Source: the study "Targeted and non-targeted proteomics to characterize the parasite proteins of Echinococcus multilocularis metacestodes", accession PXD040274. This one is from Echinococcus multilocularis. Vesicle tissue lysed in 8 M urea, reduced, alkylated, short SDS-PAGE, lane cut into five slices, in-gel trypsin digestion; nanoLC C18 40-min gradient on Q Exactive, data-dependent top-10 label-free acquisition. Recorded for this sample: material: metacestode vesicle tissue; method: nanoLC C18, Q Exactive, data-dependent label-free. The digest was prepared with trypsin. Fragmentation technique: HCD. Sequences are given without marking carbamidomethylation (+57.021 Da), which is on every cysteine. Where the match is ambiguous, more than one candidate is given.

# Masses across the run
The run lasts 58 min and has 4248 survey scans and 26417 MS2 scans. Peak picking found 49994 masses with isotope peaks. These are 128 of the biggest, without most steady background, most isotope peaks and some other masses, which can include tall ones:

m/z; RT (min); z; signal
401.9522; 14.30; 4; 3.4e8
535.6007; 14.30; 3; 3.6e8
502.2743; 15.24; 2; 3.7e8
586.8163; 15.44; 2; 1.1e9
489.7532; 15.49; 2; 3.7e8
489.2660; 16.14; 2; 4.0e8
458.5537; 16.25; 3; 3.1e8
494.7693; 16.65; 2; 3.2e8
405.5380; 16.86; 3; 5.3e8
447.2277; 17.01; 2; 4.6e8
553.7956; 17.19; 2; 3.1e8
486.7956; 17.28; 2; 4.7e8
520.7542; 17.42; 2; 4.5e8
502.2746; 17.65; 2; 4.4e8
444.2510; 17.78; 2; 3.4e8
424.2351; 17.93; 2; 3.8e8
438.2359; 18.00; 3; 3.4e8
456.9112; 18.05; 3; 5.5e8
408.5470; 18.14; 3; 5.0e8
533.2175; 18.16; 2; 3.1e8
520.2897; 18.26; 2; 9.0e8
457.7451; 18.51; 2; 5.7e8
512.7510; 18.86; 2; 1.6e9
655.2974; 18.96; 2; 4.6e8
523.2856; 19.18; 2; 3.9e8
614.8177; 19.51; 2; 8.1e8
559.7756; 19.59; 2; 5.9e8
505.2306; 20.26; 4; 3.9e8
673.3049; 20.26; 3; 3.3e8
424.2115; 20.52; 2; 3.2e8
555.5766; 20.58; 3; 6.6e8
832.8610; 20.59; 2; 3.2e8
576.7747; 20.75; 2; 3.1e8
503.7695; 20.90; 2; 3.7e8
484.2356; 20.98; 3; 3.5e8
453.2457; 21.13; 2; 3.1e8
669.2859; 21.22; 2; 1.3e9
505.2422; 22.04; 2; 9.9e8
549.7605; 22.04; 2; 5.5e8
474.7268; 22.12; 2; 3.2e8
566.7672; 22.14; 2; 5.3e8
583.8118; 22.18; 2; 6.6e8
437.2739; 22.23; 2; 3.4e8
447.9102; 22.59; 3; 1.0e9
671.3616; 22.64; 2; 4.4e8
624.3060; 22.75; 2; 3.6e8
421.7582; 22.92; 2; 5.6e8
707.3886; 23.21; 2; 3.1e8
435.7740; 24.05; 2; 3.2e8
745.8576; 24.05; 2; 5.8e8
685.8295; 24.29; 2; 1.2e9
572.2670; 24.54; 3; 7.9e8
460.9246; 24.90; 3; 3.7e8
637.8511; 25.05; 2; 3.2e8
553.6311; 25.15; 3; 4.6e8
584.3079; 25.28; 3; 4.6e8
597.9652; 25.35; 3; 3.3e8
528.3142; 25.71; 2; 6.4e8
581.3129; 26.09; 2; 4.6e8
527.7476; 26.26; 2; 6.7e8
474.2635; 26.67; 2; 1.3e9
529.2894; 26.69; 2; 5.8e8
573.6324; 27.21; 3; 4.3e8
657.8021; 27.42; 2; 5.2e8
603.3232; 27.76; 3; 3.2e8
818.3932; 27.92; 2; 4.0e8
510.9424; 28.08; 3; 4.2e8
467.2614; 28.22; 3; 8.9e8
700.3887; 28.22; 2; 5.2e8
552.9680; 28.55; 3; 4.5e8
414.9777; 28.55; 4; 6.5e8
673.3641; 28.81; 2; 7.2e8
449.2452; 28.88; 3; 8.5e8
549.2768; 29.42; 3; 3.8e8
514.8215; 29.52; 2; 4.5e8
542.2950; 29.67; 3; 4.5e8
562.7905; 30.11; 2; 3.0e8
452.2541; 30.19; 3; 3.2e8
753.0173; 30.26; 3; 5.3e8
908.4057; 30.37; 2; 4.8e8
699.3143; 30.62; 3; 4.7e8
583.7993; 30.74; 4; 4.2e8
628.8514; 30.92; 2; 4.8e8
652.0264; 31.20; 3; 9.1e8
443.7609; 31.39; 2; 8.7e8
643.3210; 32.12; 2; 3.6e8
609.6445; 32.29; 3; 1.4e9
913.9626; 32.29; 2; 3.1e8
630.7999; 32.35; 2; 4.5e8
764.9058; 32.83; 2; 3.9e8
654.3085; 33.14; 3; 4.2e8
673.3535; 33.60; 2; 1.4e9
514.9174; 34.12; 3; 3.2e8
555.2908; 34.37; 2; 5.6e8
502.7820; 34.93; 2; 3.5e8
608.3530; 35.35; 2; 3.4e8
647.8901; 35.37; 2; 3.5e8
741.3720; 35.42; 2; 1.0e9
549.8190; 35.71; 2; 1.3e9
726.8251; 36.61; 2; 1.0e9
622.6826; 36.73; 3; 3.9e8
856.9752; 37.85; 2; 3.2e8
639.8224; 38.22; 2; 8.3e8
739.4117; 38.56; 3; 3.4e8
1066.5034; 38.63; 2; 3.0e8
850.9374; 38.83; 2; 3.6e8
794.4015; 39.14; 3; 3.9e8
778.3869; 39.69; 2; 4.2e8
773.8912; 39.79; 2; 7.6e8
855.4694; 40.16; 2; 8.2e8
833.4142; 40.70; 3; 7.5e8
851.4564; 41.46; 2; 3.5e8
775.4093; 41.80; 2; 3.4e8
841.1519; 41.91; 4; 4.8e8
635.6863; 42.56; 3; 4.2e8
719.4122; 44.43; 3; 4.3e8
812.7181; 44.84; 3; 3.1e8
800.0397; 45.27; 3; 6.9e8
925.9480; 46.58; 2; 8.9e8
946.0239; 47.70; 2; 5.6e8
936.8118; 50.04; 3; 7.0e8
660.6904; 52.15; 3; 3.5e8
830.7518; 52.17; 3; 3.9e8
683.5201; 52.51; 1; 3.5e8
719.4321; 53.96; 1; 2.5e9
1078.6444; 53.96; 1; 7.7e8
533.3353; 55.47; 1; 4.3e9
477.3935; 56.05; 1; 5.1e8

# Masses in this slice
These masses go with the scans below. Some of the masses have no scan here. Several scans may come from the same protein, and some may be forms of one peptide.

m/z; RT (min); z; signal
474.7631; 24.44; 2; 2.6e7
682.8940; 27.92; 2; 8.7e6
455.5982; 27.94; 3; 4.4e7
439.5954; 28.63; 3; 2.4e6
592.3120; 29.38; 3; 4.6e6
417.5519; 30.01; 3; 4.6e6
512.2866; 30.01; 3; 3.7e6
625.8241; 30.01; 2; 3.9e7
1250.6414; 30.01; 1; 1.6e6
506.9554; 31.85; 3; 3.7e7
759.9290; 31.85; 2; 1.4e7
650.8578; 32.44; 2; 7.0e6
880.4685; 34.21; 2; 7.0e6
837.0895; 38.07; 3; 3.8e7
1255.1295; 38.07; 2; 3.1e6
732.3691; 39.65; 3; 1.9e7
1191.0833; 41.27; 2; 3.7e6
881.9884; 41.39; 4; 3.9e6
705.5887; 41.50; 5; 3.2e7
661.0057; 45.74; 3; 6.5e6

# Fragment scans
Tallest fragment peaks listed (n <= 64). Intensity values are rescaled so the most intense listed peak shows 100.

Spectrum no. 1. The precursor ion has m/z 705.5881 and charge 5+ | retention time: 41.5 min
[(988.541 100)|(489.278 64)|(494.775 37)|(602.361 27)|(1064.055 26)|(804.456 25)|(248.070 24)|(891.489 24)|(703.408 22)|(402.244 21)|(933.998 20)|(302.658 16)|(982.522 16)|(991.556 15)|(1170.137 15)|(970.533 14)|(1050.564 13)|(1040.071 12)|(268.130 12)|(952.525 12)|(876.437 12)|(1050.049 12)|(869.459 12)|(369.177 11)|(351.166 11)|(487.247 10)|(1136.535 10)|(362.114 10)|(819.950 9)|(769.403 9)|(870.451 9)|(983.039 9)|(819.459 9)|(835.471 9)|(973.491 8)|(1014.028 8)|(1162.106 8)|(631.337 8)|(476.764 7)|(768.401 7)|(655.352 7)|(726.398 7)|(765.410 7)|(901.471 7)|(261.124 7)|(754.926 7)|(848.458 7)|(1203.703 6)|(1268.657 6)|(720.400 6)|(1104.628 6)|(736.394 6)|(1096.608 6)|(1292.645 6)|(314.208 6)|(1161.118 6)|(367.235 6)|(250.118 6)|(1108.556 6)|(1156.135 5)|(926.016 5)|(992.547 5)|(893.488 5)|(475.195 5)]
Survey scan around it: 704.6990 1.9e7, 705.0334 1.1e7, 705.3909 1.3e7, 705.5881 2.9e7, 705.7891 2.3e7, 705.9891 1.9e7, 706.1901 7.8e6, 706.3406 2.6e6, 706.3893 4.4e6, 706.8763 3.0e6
Assigned peaks:
- 988.541: y(10)
- 489.278: y(5)
- 494.775: y(10)++
- 602.361: y(6)
- 804.456: y(8)
- 891.489: y(9)
- 703.408: y(7)
- 402.244: y(4)
- 1170.137: b(21)++
- 970.533: y(10)-H2O
- 1040.071: b(19)++
- 261.124: internal-PY
- 1203.703: b(12)
- 314.208: b(3)
- 1161.118: b(21)-H2O++
- 367.235: b(4)-H2O
- 926.016: b(17)++
What it could be:
1. VLTALEALHVGVPYIHHVEPYPVPSTTISGVAR at M+1: fairly high, 90%
Source protein: Microtubule associated protein 1A (EmuJ_000733000, A0A068Y5F7)

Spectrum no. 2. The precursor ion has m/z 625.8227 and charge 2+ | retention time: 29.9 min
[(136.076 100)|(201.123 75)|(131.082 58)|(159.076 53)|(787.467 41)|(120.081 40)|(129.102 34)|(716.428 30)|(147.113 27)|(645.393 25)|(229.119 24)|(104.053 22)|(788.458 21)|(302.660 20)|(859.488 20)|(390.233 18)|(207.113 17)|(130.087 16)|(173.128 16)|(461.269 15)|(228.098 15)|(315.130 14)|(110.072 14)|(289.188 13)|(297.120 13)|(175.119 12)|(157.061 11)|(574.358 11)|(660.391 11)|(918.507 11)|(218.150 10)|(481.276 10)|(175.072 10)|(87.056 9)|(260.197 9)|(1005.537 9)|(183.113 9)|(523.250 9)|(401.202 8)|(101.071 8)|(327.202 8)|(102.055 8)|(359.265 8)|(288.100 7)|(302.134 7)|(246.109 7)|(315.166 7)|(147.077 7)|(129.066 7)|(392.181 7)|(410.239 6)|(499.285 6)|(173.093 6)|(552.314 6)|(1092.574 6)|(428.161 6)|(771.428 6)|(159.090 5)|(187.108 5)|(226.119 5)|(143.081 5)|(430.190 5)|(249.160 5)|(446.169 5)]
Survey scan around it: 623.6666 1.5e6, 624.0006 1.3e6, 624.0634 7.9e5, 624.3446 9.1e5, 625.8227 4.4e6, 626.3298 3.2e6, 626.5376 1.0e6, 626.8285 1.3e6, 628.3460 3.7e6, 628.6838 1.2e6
Assigned peaks:
- 201.123: y(2)-NH3
- 131.082: a(2)
- 159.076: b(2)
- 787.467: y(9)
- 129.102: y(1)-H2O
- 716.428: y(8)
- 147.113: y(1)
- 645.393: y(7)
- 104.053: immonium M
- 390.233: y(4)
- 130.087: y(1)-NH3
- 461.269: y(5)
- 228.098: b(3)-H2O
- 315.130: b(4)-H2O
- 289.188: y(3)
- 157.061: internal-SS-H2O
- 574.358: y(6)
- 918.507: y(10)
- 218.150: y(2)
- 175.072: internal-SS
- 1005.537: y(11)
- 327.202: internal-AAAL
- 246.109: b(3)
- 315.166: internal-ATAA
- 147.077: internal-SS-CO
- 173.093: internal-AT
- 1092.574: y(12)
- 143.081: internal-AA
- 446.169: b(5)-H2O
What it could be:
1. SASSMAAALATAAK: high, 99%
Source protein: Microtubule associated protein 1A (EmuJ_000733000, A0A068Y5F7)
Probable co-eluting peptide: DLYAQSDVVLK (2+), giving b(2) 229.119, y(2) 260.197, y(3) 359.265, b(3) 392.181, y(6) 660.391, y(8) 859.488

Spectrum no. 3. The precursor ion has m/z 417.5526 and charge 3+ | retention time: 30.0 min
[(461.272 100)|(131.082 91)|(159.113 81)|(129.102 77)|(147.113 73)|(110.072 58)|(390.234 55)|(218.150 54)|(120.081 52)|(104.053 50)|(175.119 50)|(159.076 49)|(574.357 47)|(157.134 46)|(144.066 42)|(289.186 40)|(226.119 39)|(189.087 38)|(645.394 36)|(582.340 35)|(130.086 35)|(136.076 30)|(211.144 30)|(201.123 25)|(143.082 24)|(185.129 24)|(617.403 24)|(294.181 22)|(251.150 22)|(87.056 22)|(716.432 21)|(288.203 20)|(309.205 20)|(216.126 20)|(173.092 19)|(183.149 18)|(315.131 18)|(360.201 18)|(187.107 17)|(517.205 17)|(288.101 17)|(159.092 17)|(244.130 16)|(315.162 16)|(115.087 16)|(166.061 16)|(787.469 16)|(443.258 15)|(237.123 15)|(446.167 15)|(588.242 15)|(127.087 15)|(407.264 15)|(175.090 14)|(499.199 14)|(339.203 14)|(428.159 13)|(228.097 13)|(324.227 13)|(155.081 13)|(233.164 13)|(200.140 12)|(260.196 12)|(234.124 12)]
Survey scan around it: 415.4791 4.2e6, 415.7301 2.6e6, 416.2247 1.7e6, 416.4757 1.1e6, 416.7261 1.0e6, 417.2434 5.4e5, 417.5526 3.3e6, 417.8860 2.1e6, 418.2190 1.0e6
Same neutral mass as scan 2, in a different charge state and at about the same time. The peaks in common include scan 2's y(2), y(3), y(4), y(5), y(6), y(7), y(8) and y(9).
Assigned peaks:
- 461.272: y(5)
- 131.082: a(2)
- 129.102: y(1)-H2O
- 147.113: y(1)
- 390.234: y(4)
- 218.150: y(2)
- 104.053: immonium M
- 159.076: b(2)
- 574.357: y(6)
- 157.134: internal-AL-CO
- 289.186: y(3)
- 226.119: internal-ATA-H2O
- 645.394: y(7)
- 130.086: y(1)-NH3
- 201.123: y(2)-NH3
- 143.082: internal-AA
- 185.129: internal-AL
- 716.432: y(8)
- 173.092: internal-AT
- 315.131: b(4)-H2O
- 187.107: y(4)-NH3++
- 517.205: b(6)-H2O
- 244.130: internal-ATA
- 115.087: internal-AA-CO
- 787.469: y(9)
- 443.258: y(5)-H2O
- 446.167: b(5)-H2O
- 588.242: b(7)-H2O
- 228.097: b(3)-H2O
- 155.081: internal-AT-H2O
- 200.140: y(2)-H2O
What it could be:
1. SASSMAAALATAAK: high, 99%
Source protein: Microtubule associated protein 1A (EmuJ_000733000, A0A068Y5F7)

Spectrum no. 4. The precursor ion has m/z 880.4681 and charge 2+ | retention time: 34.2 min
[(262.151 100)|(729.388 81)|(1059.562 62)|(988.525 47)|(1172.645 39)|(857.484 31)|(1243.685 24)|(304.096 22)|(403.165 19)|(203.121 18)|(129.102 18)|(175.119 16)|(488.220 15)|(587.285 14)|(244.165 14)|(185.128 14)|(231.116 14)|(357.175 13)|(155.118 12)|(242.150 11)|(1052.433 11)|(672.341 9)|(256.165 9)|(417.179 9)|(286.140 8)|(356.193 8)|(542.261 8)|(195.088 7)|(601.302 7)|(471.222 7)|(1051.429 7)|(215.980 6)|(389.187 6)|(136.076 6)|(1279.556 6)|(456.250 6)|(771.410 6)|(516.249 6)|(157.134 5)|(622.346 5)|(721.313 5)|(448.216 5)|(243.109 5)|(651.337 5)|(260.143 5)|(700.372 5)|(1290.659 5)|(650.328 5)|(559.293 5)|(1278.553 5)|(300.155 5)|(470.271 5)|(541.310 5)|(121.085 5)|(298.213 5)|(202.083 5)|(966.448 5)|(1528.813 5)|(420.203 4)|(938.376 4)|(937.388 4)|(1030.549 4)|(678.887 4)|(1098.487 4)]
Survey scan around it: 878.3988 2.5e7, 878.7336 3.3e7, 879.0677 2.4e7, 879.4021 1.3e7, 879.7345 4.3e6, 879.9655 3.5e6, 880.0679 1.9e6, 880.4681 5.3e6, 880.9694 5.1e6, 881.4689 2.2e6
Assigned peaks:
- 262.151: y(2)
- 729.388: y(7)
- 1059.562: y(10)
- 988.525: y(9)
- 1172.645: y(11)
- 857.484: y(8)
- 1243.685: y(12)
- 304.096: internal-MGD
- 403.165: b(4)
- 203.121: a(2)
- 175.119: y(1)
- 587.285: b(6)
- 185.128: internal-LA
- 231.116: b(2)
- 357.175: internal-GDLA
- 256.165: internal-ALA
- 417.179: internal-MGDL
- 286.140: internal-GDL
- 771.410: b(8)
- 516.249: b(5)
- 157.134: internal-LA-CO
- 622.346: y(12)++
- 448.216: y(4)
- 260.143: a(3)
- 700.372: b(7)
- 559.293: a(6)
- 300.155: internal-DLA
- 298.213: internal-LAL
- 1528.813: y(15)
- 1030.549: b(10)
- 678.887: y(13)++
What it could be:
1. VMGDLALAMKPAIADSR at M+1: high, 99%
Source protein: Microtubule associated protein 1A (EmuJ_000733000, A0A068Y5F7)

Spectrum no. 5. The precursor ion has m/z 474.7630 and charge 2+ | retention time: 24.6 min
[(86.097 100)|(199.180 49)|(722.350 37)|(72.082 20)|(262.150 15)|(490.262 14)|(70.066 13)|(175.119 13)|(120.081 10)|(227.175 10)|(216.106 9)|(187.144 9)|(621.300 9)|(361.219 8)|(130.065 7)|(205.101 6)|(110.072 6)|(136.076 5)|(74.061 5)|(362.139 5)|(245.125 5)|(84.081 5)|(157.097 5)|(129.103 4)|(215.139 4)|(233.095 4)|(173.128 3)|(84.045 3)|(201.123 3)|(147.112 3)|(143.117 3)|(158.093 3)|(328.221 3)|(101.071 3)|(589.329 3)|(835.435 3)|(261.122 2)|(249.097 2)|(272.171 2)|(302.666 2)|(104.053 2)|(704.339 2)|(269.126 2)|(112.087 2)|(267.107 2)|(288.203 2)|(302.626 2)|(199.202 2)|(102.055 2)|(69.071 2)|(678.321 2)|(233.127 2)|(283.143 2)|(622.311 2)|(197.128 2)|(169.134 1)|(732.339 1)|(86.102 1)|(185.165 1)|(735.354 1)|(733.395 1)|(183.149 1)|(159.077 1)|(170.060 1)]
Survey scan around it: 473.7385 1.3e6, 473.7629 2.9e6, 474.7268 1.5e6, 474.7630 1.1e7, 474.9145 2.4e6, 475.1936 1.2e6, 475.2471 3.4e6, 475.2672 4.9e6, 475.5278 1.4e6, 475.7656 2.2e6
Assigned peaks:
- 86.097: immonium L/I
- 199.180: a(2)
- 722.350: y(6)
- 72.082: immonium V
- 262.150: y(2)
- 490.262: y(4)
- 175.119: y(1)
- 227.175: b(2)
- 187.144: internal-IT-CO
- 621.300: y(5)
- 361.219: y(3)
- 205.101: internal-TM-CO
- 74.061: immonium T
- 362.139: internal-TME
- 245.125: y(2)-NH3
- 215.139: internal-IT
- 233.095: internal-TM
- 84.045: immonium E-H2O
- 158.093: y(1)-NH3
- 328.221: b(3)
- 835.435: y(7)
- 104.053: immonium M
- 704.339: y(6)-H2O
- 112.087: immonium R-NH3
- 102.055: immonium E
- 197.128: internal-IT-H2O
What it could be:
1. LITMEVSR: high, 99%
Source protein: Microtubule associated protein 1A (EmuJ_000733000, A0A068Y5F7)

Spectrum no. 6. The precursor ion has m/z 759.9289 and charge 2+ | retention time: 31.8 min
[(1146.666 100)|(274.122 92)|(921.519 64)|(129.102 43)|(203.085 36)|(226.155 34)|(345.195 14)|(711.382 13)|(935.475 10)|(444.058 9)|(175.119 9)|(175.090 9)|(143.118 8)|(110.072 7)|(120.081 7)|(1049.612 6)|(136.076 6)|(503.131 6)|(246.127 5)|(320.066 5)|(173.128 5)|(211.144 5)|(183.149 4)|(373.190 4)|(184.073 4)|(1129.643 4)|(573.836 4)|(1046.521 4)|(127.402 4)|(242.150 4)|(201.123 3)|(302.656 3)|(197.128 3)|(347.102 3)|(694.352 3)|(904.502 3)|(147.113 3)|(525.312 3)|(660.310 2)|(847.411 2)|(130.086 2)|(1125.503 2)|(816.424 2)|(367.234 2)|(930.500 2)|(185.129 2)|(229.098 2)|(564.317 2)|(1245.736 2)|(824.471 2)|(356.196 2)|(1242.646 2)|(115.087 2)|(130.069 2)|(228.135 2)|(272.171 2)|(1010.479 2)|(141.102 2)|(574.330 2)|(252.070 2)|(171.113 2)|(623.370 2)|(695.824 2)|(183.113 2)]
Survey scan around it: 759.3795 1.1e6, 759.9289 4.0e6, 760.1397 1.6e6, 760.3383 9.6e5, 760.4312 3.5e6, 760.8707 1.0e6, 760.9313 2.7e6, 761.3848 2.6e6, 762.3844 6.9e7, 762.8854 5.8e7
Assigned peaks:
- 1146.666: y(9)
- 274.122: b(3)
- 921.519: y(7)
- 203.085: b(2)
- 226.155: internal-PK
- 345.195: a(4)
- 711.382: y(5)
- 175.119: y(1)
- 175.090: a(2)
- 143.118: internal-AV-CO
- 1049.612: y(8)
- 136.076: immonium Y
- 246.127: a(3)
- 211.144: internal-PL
- 183.149: internal-PL-CO
- 373.190: b(4)
- 1129.643: y(9)-NH3
- 573.836: y(9)++
- 242.150: internal-AAV
- 197.128: internal-VP
- 694.352: y(5)-NH3
- 525.312: y(8)++
- 1245.736: y(10)
- 824.471: y(6)
- 171.113: internal-AV
- 623.370: y(10)++
What it could be:
1. MAAVPKPLPLYYR: high, 99%
Source protein: Microtubule associated protein 1A (EmuJ_000733000, A0A068Y5F7)

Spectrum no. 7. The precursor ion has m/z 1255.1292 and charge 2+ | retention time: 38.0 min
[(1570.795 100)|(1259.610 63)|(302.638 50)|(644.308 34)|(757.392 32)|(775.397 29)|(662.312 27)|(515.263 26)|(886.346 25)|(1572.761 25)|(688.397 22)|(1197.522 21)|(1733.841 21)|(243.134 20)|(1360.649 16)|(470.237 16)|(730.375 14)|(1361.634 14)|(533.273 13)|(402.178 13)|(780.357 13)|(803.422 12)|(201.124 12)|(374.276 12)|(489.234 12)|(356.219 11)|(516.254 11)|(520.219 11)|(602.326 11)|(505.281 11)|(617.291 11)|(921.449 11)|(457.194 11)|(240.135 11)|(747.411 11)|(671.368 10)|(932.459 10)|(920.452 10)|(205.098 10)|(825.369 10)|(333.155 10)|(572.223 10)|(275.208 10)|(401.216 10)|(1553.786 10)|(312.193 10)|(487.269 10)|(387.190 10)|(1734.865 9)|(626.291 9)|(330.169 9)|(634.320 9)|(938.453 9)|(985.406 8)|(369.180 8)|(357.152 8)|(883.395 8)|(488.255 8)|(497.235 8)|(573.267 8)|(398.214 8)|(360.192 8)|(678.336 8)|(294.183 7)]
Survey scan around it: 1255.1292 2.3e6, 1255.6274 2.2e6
Assigned peaks:
- 1570.795: y(14)
- 1259.610: y(11)
- 644.308: b(7)-H2O
- 757.392: b(8)-H2O
- 775.397: b(8)
- 662.312: b(7)
- 515.263: b(6)-H2O
- 688.397: y(6)
- 1733.841: y(15)
- 243.134: internal-LE
- 1360.649: y(12)
- 533.273: b(6)
- 402.178: b(5)-H2O
- 803.422: y(7)
- 201.124: internal-SL
- 374.276: y(3)
- 356.219: internal-LEL
- 921.449: b(9)-H2O isotope
- 457.194: internal-PTEE
- 671.368: y(6)-NH3
- 932.459: y(8)
- 920.452: b(9)-H2O
- 205.098: internal-GF
- 333.155: b(4)
- 275.208: y(2)
- 1553.786: y(14)-NH3
- 312.193: internal-PLT
- 387.190: internal-GSLE
- 634.320: a(7)
- 938.453: b(9)
- 294.183: internal-PLT-H2O
What it could be:
1. AGFGSLELYPLTPTEEDQADVKK at M+1: high, 99%
Source protein: Microtubule associated protein 1A (EmuJ_000733000, A0A068Y5F7)

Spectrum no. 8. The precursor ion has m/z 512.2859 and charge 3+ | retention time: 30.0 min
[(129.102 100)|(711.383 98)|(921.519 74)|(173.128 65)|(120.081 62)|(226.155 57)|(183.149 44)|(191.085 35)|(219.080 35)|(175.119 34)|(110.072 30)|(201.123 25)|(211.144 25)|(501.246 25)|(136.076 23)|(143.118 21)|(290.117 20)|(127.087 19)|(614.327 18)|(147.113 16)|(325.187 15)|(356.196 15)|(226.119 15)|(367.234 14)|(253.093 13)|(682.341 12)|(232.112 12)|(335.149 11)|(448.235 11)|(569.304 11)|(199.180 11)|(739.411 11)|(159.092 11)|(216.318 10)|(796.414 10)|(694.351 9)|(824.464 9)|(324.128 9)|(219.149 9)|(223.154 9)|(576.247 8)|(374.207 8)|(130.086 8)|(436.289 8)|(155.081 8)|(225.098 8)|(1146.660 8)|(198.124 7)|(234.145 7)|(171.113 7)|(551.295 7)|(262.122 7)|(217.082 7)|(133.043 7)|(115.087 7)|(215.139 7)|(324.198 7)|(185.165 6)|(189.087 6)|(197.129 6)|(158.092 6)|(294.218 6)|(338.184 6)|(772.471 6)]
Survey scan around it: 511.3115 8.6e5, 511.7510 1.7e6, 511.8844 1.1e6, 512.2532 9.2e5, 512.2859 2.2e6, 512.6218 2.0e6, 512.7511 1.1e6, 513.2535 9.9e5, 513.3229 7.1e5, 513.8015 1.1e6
Relative to scan 6, this peptide measures about 15.99 Da heavier. The peaks in common include that scan's y(1) and y(9). Shifted by that mass: scan 6's b(2) to 219.080, b(3) to 290.117.
Assigned peaks:
- 711.383: b(7)
- 921.519: b(9)
- 191.085: a(2)
- 219.080: b(2)
- 175.119: y(1)
- 501.246: y(3)
- 136.076: immonium Y
- 290.117: b(3)
- 614.327: b(6)
- 325.187: b(4)-CH4SO
- 356.196: b(7)++
- 226.119: b(3)-CH4SO
- 694.351: b(7)-NH3
- 824.464: b(8)
- 374.207: internal-PLY
- 436.289: internal-PKPL
- 155.081: b(2)-CH4SO
- 1146.660: y(9)
- 262.122: a(3)
- 158.092: y(1)-NH3
- 338.184: y(2)
What it could be:
1. M(ox)AAVPKPLPLYYR: high, 99%
Source protein: Microtubule associated protein 1A (EmuJ_000733000, A0A068Y5F7)

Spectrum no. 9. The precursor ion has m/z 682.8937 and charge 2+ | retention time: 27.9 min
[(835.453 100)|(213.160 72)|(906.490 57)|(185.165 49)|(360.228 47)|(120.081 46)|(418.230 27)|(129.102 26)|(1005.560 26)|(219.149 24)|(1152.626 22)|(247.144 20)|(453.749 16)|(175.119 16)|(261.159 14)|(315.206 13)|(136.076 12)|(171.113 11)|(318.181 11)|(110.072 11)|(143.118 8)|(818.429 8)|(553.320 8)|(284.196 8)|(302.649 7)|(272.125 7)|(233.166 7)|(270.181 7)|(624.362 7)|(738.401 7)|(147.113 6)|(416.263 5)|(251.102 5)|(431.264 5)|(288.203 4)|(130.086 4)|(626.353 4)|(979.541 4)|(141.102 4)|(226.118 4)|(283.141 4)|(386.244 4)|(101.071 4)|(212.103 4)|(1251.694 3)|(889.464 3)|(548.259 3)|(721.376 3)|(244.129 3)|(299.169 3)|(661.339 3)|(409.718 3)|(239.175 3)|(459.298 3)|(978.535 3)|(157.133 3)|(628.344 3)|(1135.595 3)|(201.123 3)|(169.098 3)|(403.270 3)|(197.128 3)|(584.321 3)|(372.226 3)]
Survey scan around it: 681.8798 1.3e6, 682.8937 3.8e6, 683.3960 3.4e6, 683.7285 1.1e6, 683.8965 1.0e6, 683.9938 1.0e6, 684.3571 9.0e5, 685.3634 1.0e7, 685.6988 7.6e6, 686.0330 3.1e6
Assigned peaks:
- 835.453: y(7)
- 213.160: b(2)
- 906.490: y(8)
- 185.165: a(2)
- 360.228: b(3)
- 120.081: immonium F
- 418.230: y(7)++
- 1005.560: y(9)
- 219.149: internal-FV-CO
- 1152.626: y(10)
- 247.144: internal-FV
- 453.749: y(8)++
- 175.119: y(1)
- 261.159: internal-LF
- 171.113: internal-VA
- 318.181: internal-FVA
- 110.072: immonium H
- 143.118: internal-VA-CO
- 818.429: y(7)-NH3
- 553.320: y(4)
- 233.166: internal-LF-CO
- 624.362: y(5)
- 738.401: y(6)
- 416.263: y(3)
- 431.264: internal-LFVA
- 288.203: y(2)
- 141.102: internal-AP-CO
- 283.141: internal-APN
- 101.071: immonium Q
- 212.103: internal-PN
- 889.464: y(8)-NH3
- 548.259: internal-PNAHQ
- 721.376: y(6)-NH3
- 661.339: internal-PNAHQL
- 409.718: y(7)-NH3++
- 459.298: b(4)
- 1135.595: y(10)-NH3
- 169.098: internal-AP
What it could be:
1. VLFVAPNAHQLR: fairly high, 95%
Source protein: Microtubule associated protein 1A (EmuJ_000733000, A0A068Y5F7)

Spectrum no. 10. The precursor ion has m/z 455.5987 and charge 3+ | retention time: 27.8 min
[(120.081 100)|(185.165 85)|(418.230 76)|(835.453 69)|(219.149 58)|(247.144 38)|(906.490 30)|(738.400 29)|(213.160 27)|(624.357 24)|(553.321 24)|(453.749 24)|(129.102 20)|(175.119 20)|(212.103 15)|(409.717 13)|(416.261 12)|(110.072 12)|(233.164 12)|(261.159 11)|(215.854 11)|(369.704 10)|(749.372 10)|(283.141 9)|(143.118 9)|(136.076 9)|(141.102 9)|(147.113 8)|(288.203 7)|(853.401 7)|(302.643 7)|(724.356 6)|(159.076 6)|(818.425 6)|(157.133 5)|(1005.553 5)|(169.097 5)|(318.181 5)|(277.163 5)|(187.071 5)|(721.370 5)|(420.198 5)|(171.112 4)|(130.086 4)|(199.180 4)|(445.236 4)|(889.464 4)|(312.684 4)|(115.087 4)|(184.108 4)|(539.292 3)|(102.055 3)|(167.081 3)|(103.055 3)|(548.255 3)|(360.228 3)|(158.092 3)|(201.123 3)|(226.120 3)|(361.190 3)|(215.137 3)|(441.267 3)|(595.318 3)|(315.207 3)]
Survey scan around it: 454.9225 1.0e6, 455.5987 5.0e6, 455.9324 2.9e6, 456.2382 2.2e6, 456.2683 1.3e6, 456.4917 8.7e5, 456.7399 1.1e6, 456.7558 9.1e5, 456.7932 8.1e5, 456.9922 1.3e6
Same neutral mass as scan 9, in a different charge state and at about the same time. Shared peaks include scan 9's y(4), y(5), y(6), y(7), y(7)++, y(8), y(8)++ and y(9).
Assigned peaks:
- 120.081: immonium F
- 185.165: a(2)
- 418.230: y(7)++
- 835.453: y(7)
- 219.149: internal-FV-CO
- 247.144: internal-FV
- 906.490: y(8)
- 738.400: y(6)
- 213.160: b(2)
- 624.357: y(5)
- 553.321: y(4)
- 453.749: y(8)++
- 175.119: y(1)
- 212.103: internal-PN
- 409.717: y(7)-NH3++
- 416.261: y(3)
- 110.072: immonium H
- 233.164: internal-LF-CO
- 261.159: internal-LF
- 369.704: y(6)++
- 283.141: internal-APN
- 143.118: internal-VA-CO
- 141.102: internal-AP-CO
- 288.203: y(2)
- 818.425: y(7)-NH3
- 1005.553: y(9)
- 169.097: internal-AP
- 318.181: internal-FVA
- 277.163: y(4)++
- 721.370: y(6)-NH3
- 420.198: internal-PNAH
- 171.112: internal-VA
- 445.236: y(8)-NH3++
- 889.464: y(8)-NH3
- 312.684: y(5)++
- 184.108: internal-PN-CO
- 539.292: b(10)++
- 548.255: internal-PNAHQ
- 360.228: b(3)
- 158.092: y(1)-NH3
- 361.190: y(6)-NH3++
What it could be:
1. VLFVAPNAHQLR: high, 99%
Source protein: Microtubule associated protein 1A (EmuJ_000733000, A0A068Y5F7)

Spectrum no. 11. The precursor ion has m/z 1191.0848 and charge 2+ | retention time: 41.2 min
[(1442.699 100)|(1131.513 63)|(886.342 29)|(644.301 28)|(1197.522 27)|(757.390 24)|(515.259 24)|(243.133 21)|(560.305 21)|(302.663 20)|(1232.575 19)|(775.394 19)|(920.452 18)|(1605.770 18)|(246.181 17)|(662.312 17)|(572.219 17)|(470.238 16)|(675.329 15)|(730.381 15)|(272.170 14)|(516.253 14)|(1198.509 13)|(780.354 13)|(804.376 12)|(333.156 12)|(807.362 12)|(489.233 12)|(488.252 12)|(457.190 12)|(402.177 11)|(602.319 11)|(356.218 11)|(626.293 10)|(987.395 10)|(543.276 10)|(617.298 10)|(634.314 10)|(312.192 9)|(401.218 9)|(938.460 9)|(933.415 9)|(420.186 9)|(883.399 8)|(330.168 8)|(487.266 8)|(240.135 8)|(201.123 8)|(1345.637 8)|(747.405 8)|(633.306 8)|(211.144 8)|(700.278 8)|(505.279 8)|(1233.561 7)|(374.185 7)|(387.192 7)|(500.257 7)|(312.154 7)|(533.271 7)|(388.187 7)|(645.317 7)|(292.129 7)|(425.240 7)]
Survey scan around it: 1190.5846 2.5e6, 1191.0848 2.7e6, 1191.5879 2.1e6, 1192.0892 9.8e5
Assigned peaks:
- 1442.699: y(13)
- 1131.513: y(10)
- 644.301: b(7)-H2O
- 757.390: b(8)-H2O
- 515.259: b(6)-H2O
- 243.133: internal-LE
- 560.305: y(5)
- 1232.575: y(11)
- 775.394: b(8)
- 920.452: b(9)-H2O
- 1605.770: y(14)
- 246.181: y(2)
- 662.312: b(7)
- 572.219: internal-PTEED
- 675.329: y(6)
- 804.376: y(7)
- 333.156: b(4)
- 457.190: internal-PTEE
- 402.177: b(5)-H2O
- 356.218: internal-LEL
- 543.276: y(5)-NH3
- 634.314: a(7)
- 312.192: internal-PLT
- 938.460: b(9)
- 933.415: y(8)
- 420.186: b(5)
- 330.168: internal-SLE
- 201.123: internal-SL
- 1345.637: y(12)
- 747.405: a(8)
- 211.144: internal-PL
- 700.278: internal-PTEEDQ
- 505.279: a(6)
- 312.154: internal-SLE-H2O
- 533.271: b(6)
- 292.129: internal-FGS
What it could be:
1. AGFGSLELYPLTPTEEDQADVK at M+1: high, 99%
Source protein: Microtubule associated protein 1A (EmuJ_000733000, A0A068Y5F7)

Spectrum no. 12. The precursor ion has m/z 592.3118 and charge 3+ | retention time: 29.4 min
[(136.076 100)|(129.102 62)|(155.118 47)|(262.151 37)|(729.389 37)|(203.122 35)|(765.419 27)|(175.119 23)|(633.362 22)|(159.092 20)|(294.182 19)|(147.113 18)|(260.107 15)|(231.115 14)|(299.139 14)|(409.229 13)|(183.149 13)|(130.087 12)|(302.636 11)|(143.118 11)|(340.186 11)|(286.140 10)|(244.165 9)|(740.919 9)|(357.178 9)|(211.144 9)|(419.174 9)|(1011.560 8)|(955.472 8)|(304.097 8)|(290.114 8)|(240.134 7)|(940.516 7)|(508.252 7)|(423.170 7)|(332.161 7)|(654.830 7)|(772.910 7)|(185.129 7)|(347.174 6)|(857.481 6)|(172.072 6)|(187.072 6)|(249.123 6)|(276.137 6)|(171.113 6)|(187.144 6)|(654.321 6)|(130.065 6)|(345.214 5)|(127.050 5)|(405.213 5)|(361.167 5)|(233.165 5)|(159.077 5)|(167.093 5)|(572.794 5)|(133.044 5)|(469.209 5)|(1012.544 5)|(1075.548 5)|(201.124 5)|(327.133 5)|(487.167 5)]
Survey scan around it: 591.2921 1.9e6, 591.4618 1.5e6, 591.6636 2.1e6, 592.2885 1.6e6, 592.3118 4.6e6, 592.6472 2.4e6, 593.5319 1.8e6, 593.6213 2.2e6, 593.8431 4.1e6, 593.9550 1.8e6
Assigned peaks:
- 262.151: y(2)
- 729.389: y(7)
- 203.122: a(2)
- 175.119: y(1)
- 231.115: b(2)
- 1011.560: y(10)-CH4SO
- 940.516: y(9)-CH4SO
- 772.910: y(15)++
- 857.481: y(8)
- 1075.548: y(10)
What it could be:
1. VMGDLALAM(ox)KPAIADSR: fairly high, 90%
Source protein: Microtubule associated protein 1A (EmuJ_000733000, A0A068Y5F7)

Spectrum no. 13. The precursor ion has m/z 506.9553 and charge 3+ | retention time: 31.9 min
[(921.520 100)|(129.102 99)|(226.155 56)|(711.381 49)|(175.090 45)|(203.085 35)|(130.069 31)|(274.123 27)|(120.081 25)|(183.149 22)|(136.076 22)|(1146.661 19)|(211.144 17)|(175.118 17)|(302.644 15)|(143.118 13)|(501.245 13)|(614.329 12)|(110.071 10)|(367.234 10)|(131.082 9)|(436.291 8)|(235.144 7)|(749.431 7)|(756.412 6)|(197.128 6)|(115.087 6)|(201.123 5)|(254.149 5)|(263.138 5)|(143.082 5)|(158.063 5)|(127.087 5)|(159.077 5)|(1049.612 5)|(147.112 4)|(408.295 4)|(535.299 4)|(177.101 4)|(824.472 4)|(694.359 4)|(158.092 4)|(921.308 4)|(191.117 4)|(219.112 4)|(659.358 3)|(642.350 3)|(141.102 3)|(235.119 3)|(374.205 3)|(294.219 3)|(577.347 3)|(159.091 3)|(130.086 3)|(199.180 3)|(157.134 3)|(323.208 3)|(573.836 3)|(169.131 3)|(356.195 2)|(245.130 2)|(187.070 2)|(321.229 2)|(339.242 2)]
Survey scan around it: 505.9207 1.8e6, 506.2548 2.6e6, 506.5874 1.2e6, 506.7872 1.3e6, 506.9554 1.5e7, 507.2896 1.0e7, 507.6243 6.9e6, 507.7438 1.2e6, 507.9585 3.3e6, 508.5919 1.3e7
The same neutral mass as scan 6, at another charge and at about the same time. Recurring here: that scan's b(3), y(1), y(5), y(6), y(7), y(8), y(9) and y(9)++.
Assigned peaks:
- 921.520: y(7)
- 226.155: internal-PK
- 711.381: y(5)
- 175.090: a(2)
- 203.085: b(2)
- 274.123: b(3)
- 183.149: internal-PL-CO
- 136.076: immonium Y
- 1146.661: y(9)
- 211.144: internal-PL
- 175.118: y(1)
- 501.245: y(3)
- 614.329: y(4)
- 436.291: internal-PKPL
- 197.128: internal-VP
- 115.087: internal-AA-CO
- 143.082: internal-AA
- 1049.612: y(8)
- 824.472: y(6)
- 694.359: y(5)-NH3
- 158.092: y(1)-NH3
- 374.205: internal-PLY
- 323.208: internal-PKP
- 573.836: y(9)++
- 356.195: y(5)++
What it could be:
1. MAAVPKPLPLYYR: high, 99%
Source protein: Microtubule associated protein 1A (EmuJ_000733000, A0A068Y5F7)

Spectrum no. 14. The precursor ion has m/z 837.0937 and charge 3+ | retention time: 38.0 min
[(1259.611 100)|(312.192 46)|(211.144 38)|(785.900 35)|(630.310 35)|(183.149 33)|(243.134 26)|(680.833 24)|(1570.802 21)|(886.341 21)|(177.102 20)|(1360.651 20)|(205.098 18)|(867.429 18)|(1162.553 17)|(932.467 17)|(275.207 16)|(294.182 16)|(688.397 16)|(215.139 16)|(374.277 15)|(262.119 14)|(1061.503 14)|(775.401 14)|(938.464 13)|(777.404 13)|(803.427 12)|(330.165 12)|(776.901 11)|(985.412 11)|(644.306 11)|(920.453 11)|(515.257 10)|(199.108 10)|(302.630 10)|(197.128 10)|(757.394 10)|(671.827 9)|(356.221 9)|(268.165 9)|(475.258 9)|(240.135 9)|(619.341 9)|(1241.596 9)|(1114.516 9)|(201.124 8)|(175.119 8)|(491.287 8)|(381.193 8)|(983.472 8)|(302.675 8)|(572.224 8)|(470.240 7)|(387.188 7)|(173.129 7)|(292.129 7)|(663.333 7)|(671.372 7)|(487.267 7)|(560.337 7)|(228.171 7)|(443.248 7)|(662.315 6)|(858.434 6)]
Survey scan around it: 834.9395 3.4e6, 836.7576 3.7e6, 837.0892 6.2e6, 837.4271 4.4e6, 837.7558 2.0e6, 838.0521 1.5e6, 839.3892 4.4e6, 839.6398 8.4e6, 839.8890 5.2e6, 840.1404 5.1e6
Assigned peaks:
- 1259.611: y(11)
- 312.192: internal-PLT
- 211.144: internal-PL
- 785.900: y(14)++
- 630.310: y(11)++
- 183.149: internal-PL-CO
- 243.134: internal-LE
- 680.833: y(12)++
- 1570.802: y(14)
- 177.102: internal-GF-CO
- 1360.651: y(12)
- 205.098: internal-GF
- 867.429: y(15)++
- 1162.553: y(10)
- 932.467: y(8)
- 275.207: y(2)
- 294.182: internal-PLT-H2O
- 688.397: y(6)
- 215.139: internal-LT
- 374.277: y(3)
- 262.119: internal-GFG
- 1061.503: y(9)
- 775.401: b(8)
- 938.464: b(9)
- 777.404: y(14)-H2O++ isotope
- 803.427: y(7)
- 330.165: internal-SLE
- 776.901: y(14)-H2O++
- 644.306: b(7)-H2O
- 920.453: b(9)-H2O
- 515.257: b(6)-H2O
- 199.108: internal-TP
- 197.128: internal-LT-H2O
- 757.394: b(8)-H2O
- 671.827: y(12)-H2O++
- 475.258: internal-YPLT
- 1241.596: y(11)-H2O
- 201.124: internal-SL
- 572.224: internal-PTEED
- 387.188: internal-GSLE
- 173.129: internal-SL-CO
- 292.129: internal-FGS
- 671.372: y(6)-NH3
- 560.337: y(5)
- 228.171: internal-VK
- 443.248: internal-SLEL
- 662.315: b(7)
- 858.434: y(15)-H2O++
What it could be:
1. AGFGSLELYPLTPTEEDQADVKK at M+1: high, 99%
Source protein: Microtubule associated protein 1A (EmuJ_000733000, A0A068Y5F7)

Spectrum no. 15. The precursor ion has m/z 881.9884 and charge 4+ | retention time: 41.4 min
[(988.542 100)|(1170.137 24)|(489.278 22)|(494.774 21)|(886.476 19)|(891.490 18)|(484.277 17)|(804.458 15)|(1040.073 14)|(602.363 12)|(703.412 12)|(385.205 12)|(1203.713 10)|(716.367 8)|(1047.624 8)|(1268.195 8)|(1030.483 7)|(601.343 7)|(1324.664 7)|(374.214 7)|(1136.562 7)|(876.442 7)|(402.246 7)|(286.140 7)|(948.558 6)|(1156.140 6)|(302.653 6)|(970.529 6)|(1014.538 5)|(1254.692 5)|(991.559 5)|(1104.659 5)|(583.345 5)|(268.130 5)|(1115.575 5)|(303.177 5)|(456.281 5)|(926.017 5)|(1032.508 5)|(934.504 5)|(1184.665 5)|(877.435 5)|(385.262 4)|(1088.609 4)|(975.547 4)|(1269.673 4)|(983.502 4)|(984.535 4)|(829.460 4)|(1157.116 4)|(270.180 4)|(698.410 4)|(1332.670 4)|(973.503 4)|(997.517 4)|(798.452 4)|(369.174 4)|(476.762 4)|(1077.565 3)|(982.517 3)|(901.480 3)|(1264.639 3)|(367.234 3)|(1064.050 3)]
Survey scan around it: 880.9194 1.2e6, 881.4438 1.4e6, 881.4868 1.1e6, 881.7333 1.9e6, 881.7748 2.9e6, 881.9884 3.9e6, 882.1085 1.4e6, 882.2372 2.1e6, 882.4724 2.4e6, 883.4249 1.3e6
Assigned peaks:
- 988.542: y(10)
- 1170.137: b(21)++
- 489.278: y(5)
- 494.774: y(10)++
- 891.490: y(9)
- 804.458: y(8)
- 1040.073: b(19)++
- 602.363: y(6)
- 703.412: y(7)
- 1203.713: b(12)
- 1047.624: b(10)
- 1268.195: b(23)++
- 402.246: y(4)
- 286.140: internal-PST
- 948.558: b(9)
- 970.529: y(10)-H2O
- 268.130: internal-PST-H2O
- 926.017: b(17)++
- 1184.665: y(12)
- 1088.609: b(20)++
- 975.547: b(18)++
- 698.410: b(7)
- 367.234: b(4)-H2O
What it could be:
1. VLTALEALHVGVPYIHHVEPYPVPSTTISGVAR at M+2: high, 99%
Source protein: Microtubule associated protein 1A (EmuJ_000733000, A0A068Y5F7)

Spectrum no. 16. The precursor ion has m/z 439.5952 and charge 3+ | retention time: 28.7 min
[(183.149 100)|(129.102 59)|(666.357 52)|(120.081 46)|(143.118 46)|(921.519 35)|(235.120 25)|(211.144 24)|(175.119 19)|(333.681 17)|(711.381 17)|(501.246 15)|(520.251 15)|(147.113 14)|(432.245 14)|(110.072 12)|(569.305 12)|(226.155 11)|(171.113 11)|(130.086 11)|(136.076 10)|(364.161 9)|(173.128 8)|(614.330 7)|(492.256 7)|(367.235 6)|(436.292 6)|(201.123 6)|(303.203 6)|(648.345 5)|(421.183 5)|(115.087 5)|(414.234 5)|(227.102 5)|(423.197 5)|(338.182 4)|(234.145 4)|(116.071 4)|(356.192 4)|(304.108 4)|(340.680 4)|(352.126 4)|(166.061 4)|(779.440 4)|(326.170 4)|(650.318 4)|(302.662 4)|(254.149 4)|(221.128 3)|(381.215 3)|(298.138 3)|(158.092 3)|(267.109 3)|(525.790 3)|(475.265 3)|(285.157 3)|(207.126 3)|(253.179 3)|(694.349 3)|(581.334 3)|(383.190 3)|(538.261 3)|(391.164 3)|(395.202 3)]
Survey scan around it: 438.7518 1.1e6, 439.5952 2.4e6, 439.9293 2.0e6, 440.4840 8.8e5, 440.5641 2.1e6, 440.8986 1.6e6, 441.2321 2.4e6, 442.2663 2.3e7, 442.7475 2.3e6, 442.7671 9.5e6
Compared with scan 6, the neutral mass is about 202.08 Da lighter. Shared peaks include scan 6's y(1), y(5) and y(7). Shifted by that mass: scan 6's b(4) to 171.113 (b(2) here).
Assigned peaks:
- 143.118: a(2)
- 921.519: y(7)
- 175.119: y(1)
- 711.381: y(5)
- 501.246: y(3)
- 171.113: b(2)
- 136.076: immonium Y
- 614.330: y(4)
- 436.292: internal-PKPL
- 338.182: y(2)
- 356.192: y(5)++
- 158.092: y(1)-NH3
- 694.349: y(5)-NH3
What it could be:
1. AVPKPLPLYYR: high, 99%
Source protein: Microtubule associated protein 1A (EmuJ_000733000, A0A068Y5F7)

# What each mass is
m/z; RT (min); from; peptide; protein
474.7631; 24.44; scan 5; LITMEVSR; Microtubule associated protein 1A (A0A068Y5F7)
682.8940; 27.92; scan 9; VLFVAPNAHQLR; Microtubule associated protein 1A (A0A068Y5F7)
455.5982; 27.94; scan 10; VLFVAPNAHQLR; Microtubule associated protein 1A (A0A068Y5F7)
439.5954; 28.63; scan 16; AVPKPLPLYYR; Microtubule associated protein 1A (A0A068Y5F7)
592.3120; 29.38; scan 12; VMGDLALAM(ox)KPAIADSR; Microtubule associated protein 1A (A0A068Y5F7)
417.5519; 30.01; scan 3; SASSMAAALATAAK; Microtubule associated protein 1A (A0A068Y5F7)
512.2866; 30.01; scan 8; M(ox)AAVPKPLPLYYR; Microtubule associated protein 1A (A0A068Y5F7)
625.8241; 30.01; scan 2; SASSMAAALATAAK; Microtubule associated protein 1A (A0A068Y5F7)
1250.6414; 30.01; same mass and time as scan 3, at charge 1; SASSMAAALATAAK; Microtubule associated protein 1A (A0A068Y5F7)
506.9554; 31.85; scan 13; MAAVPKPLPLYYR; Microtubule associated protein 1A (A0A068Y5F7)
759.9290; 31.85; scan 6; MAAVPKPLPLYYR; Microtubule associated protein 1A (A0A068Y5F7)
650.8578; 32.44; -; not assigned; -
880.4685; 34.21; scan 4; VMGDLALAMKPAIADSR at M+1; Microtubule associated protein 1A (A0A068Y5F7)
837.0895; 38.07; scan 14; AGFGSLELYPLTPTEEDQADVKK at M+1; Microtubule associated protein 1A (A0A068Y5F7)
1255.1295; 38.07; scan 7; AGFGSLELYPLTPTEEDQADVKK at M+1; Microtubule associated protein 1A (A0A068Y5F7)
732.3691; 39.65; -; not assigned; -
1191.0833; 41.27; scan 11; AGFGSLELYPLTPTEEDQADVK at M+1; Microtubule associated protein 1A (A0A068Y5F7)
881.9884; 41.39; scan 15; VLTALEALHVGVPYIHHVEPYPVPSTTISGVAR at M+2; Microtubule associated protein 1A (A0A068Y5F7)
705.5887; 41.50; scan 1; VLTALEALHVGVPYIHHVEPYPVPSTTISGVAR at M+1; Microtubule associated protein 1A (A0A068Y5F7)
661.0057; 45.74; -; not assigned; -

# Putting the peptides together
- Scans 1, 2, 3, 4, 5, 6, 7, 8, 9, 10, 11, 12, 13, 14, 15 and 16: 9 peptides of Microtubule associated protein 1A (EmuJ_000733000, A0A068Y5F7). These scans cover residues 374-398, 402-437, 445-458 and 495-539 of its 876 residues.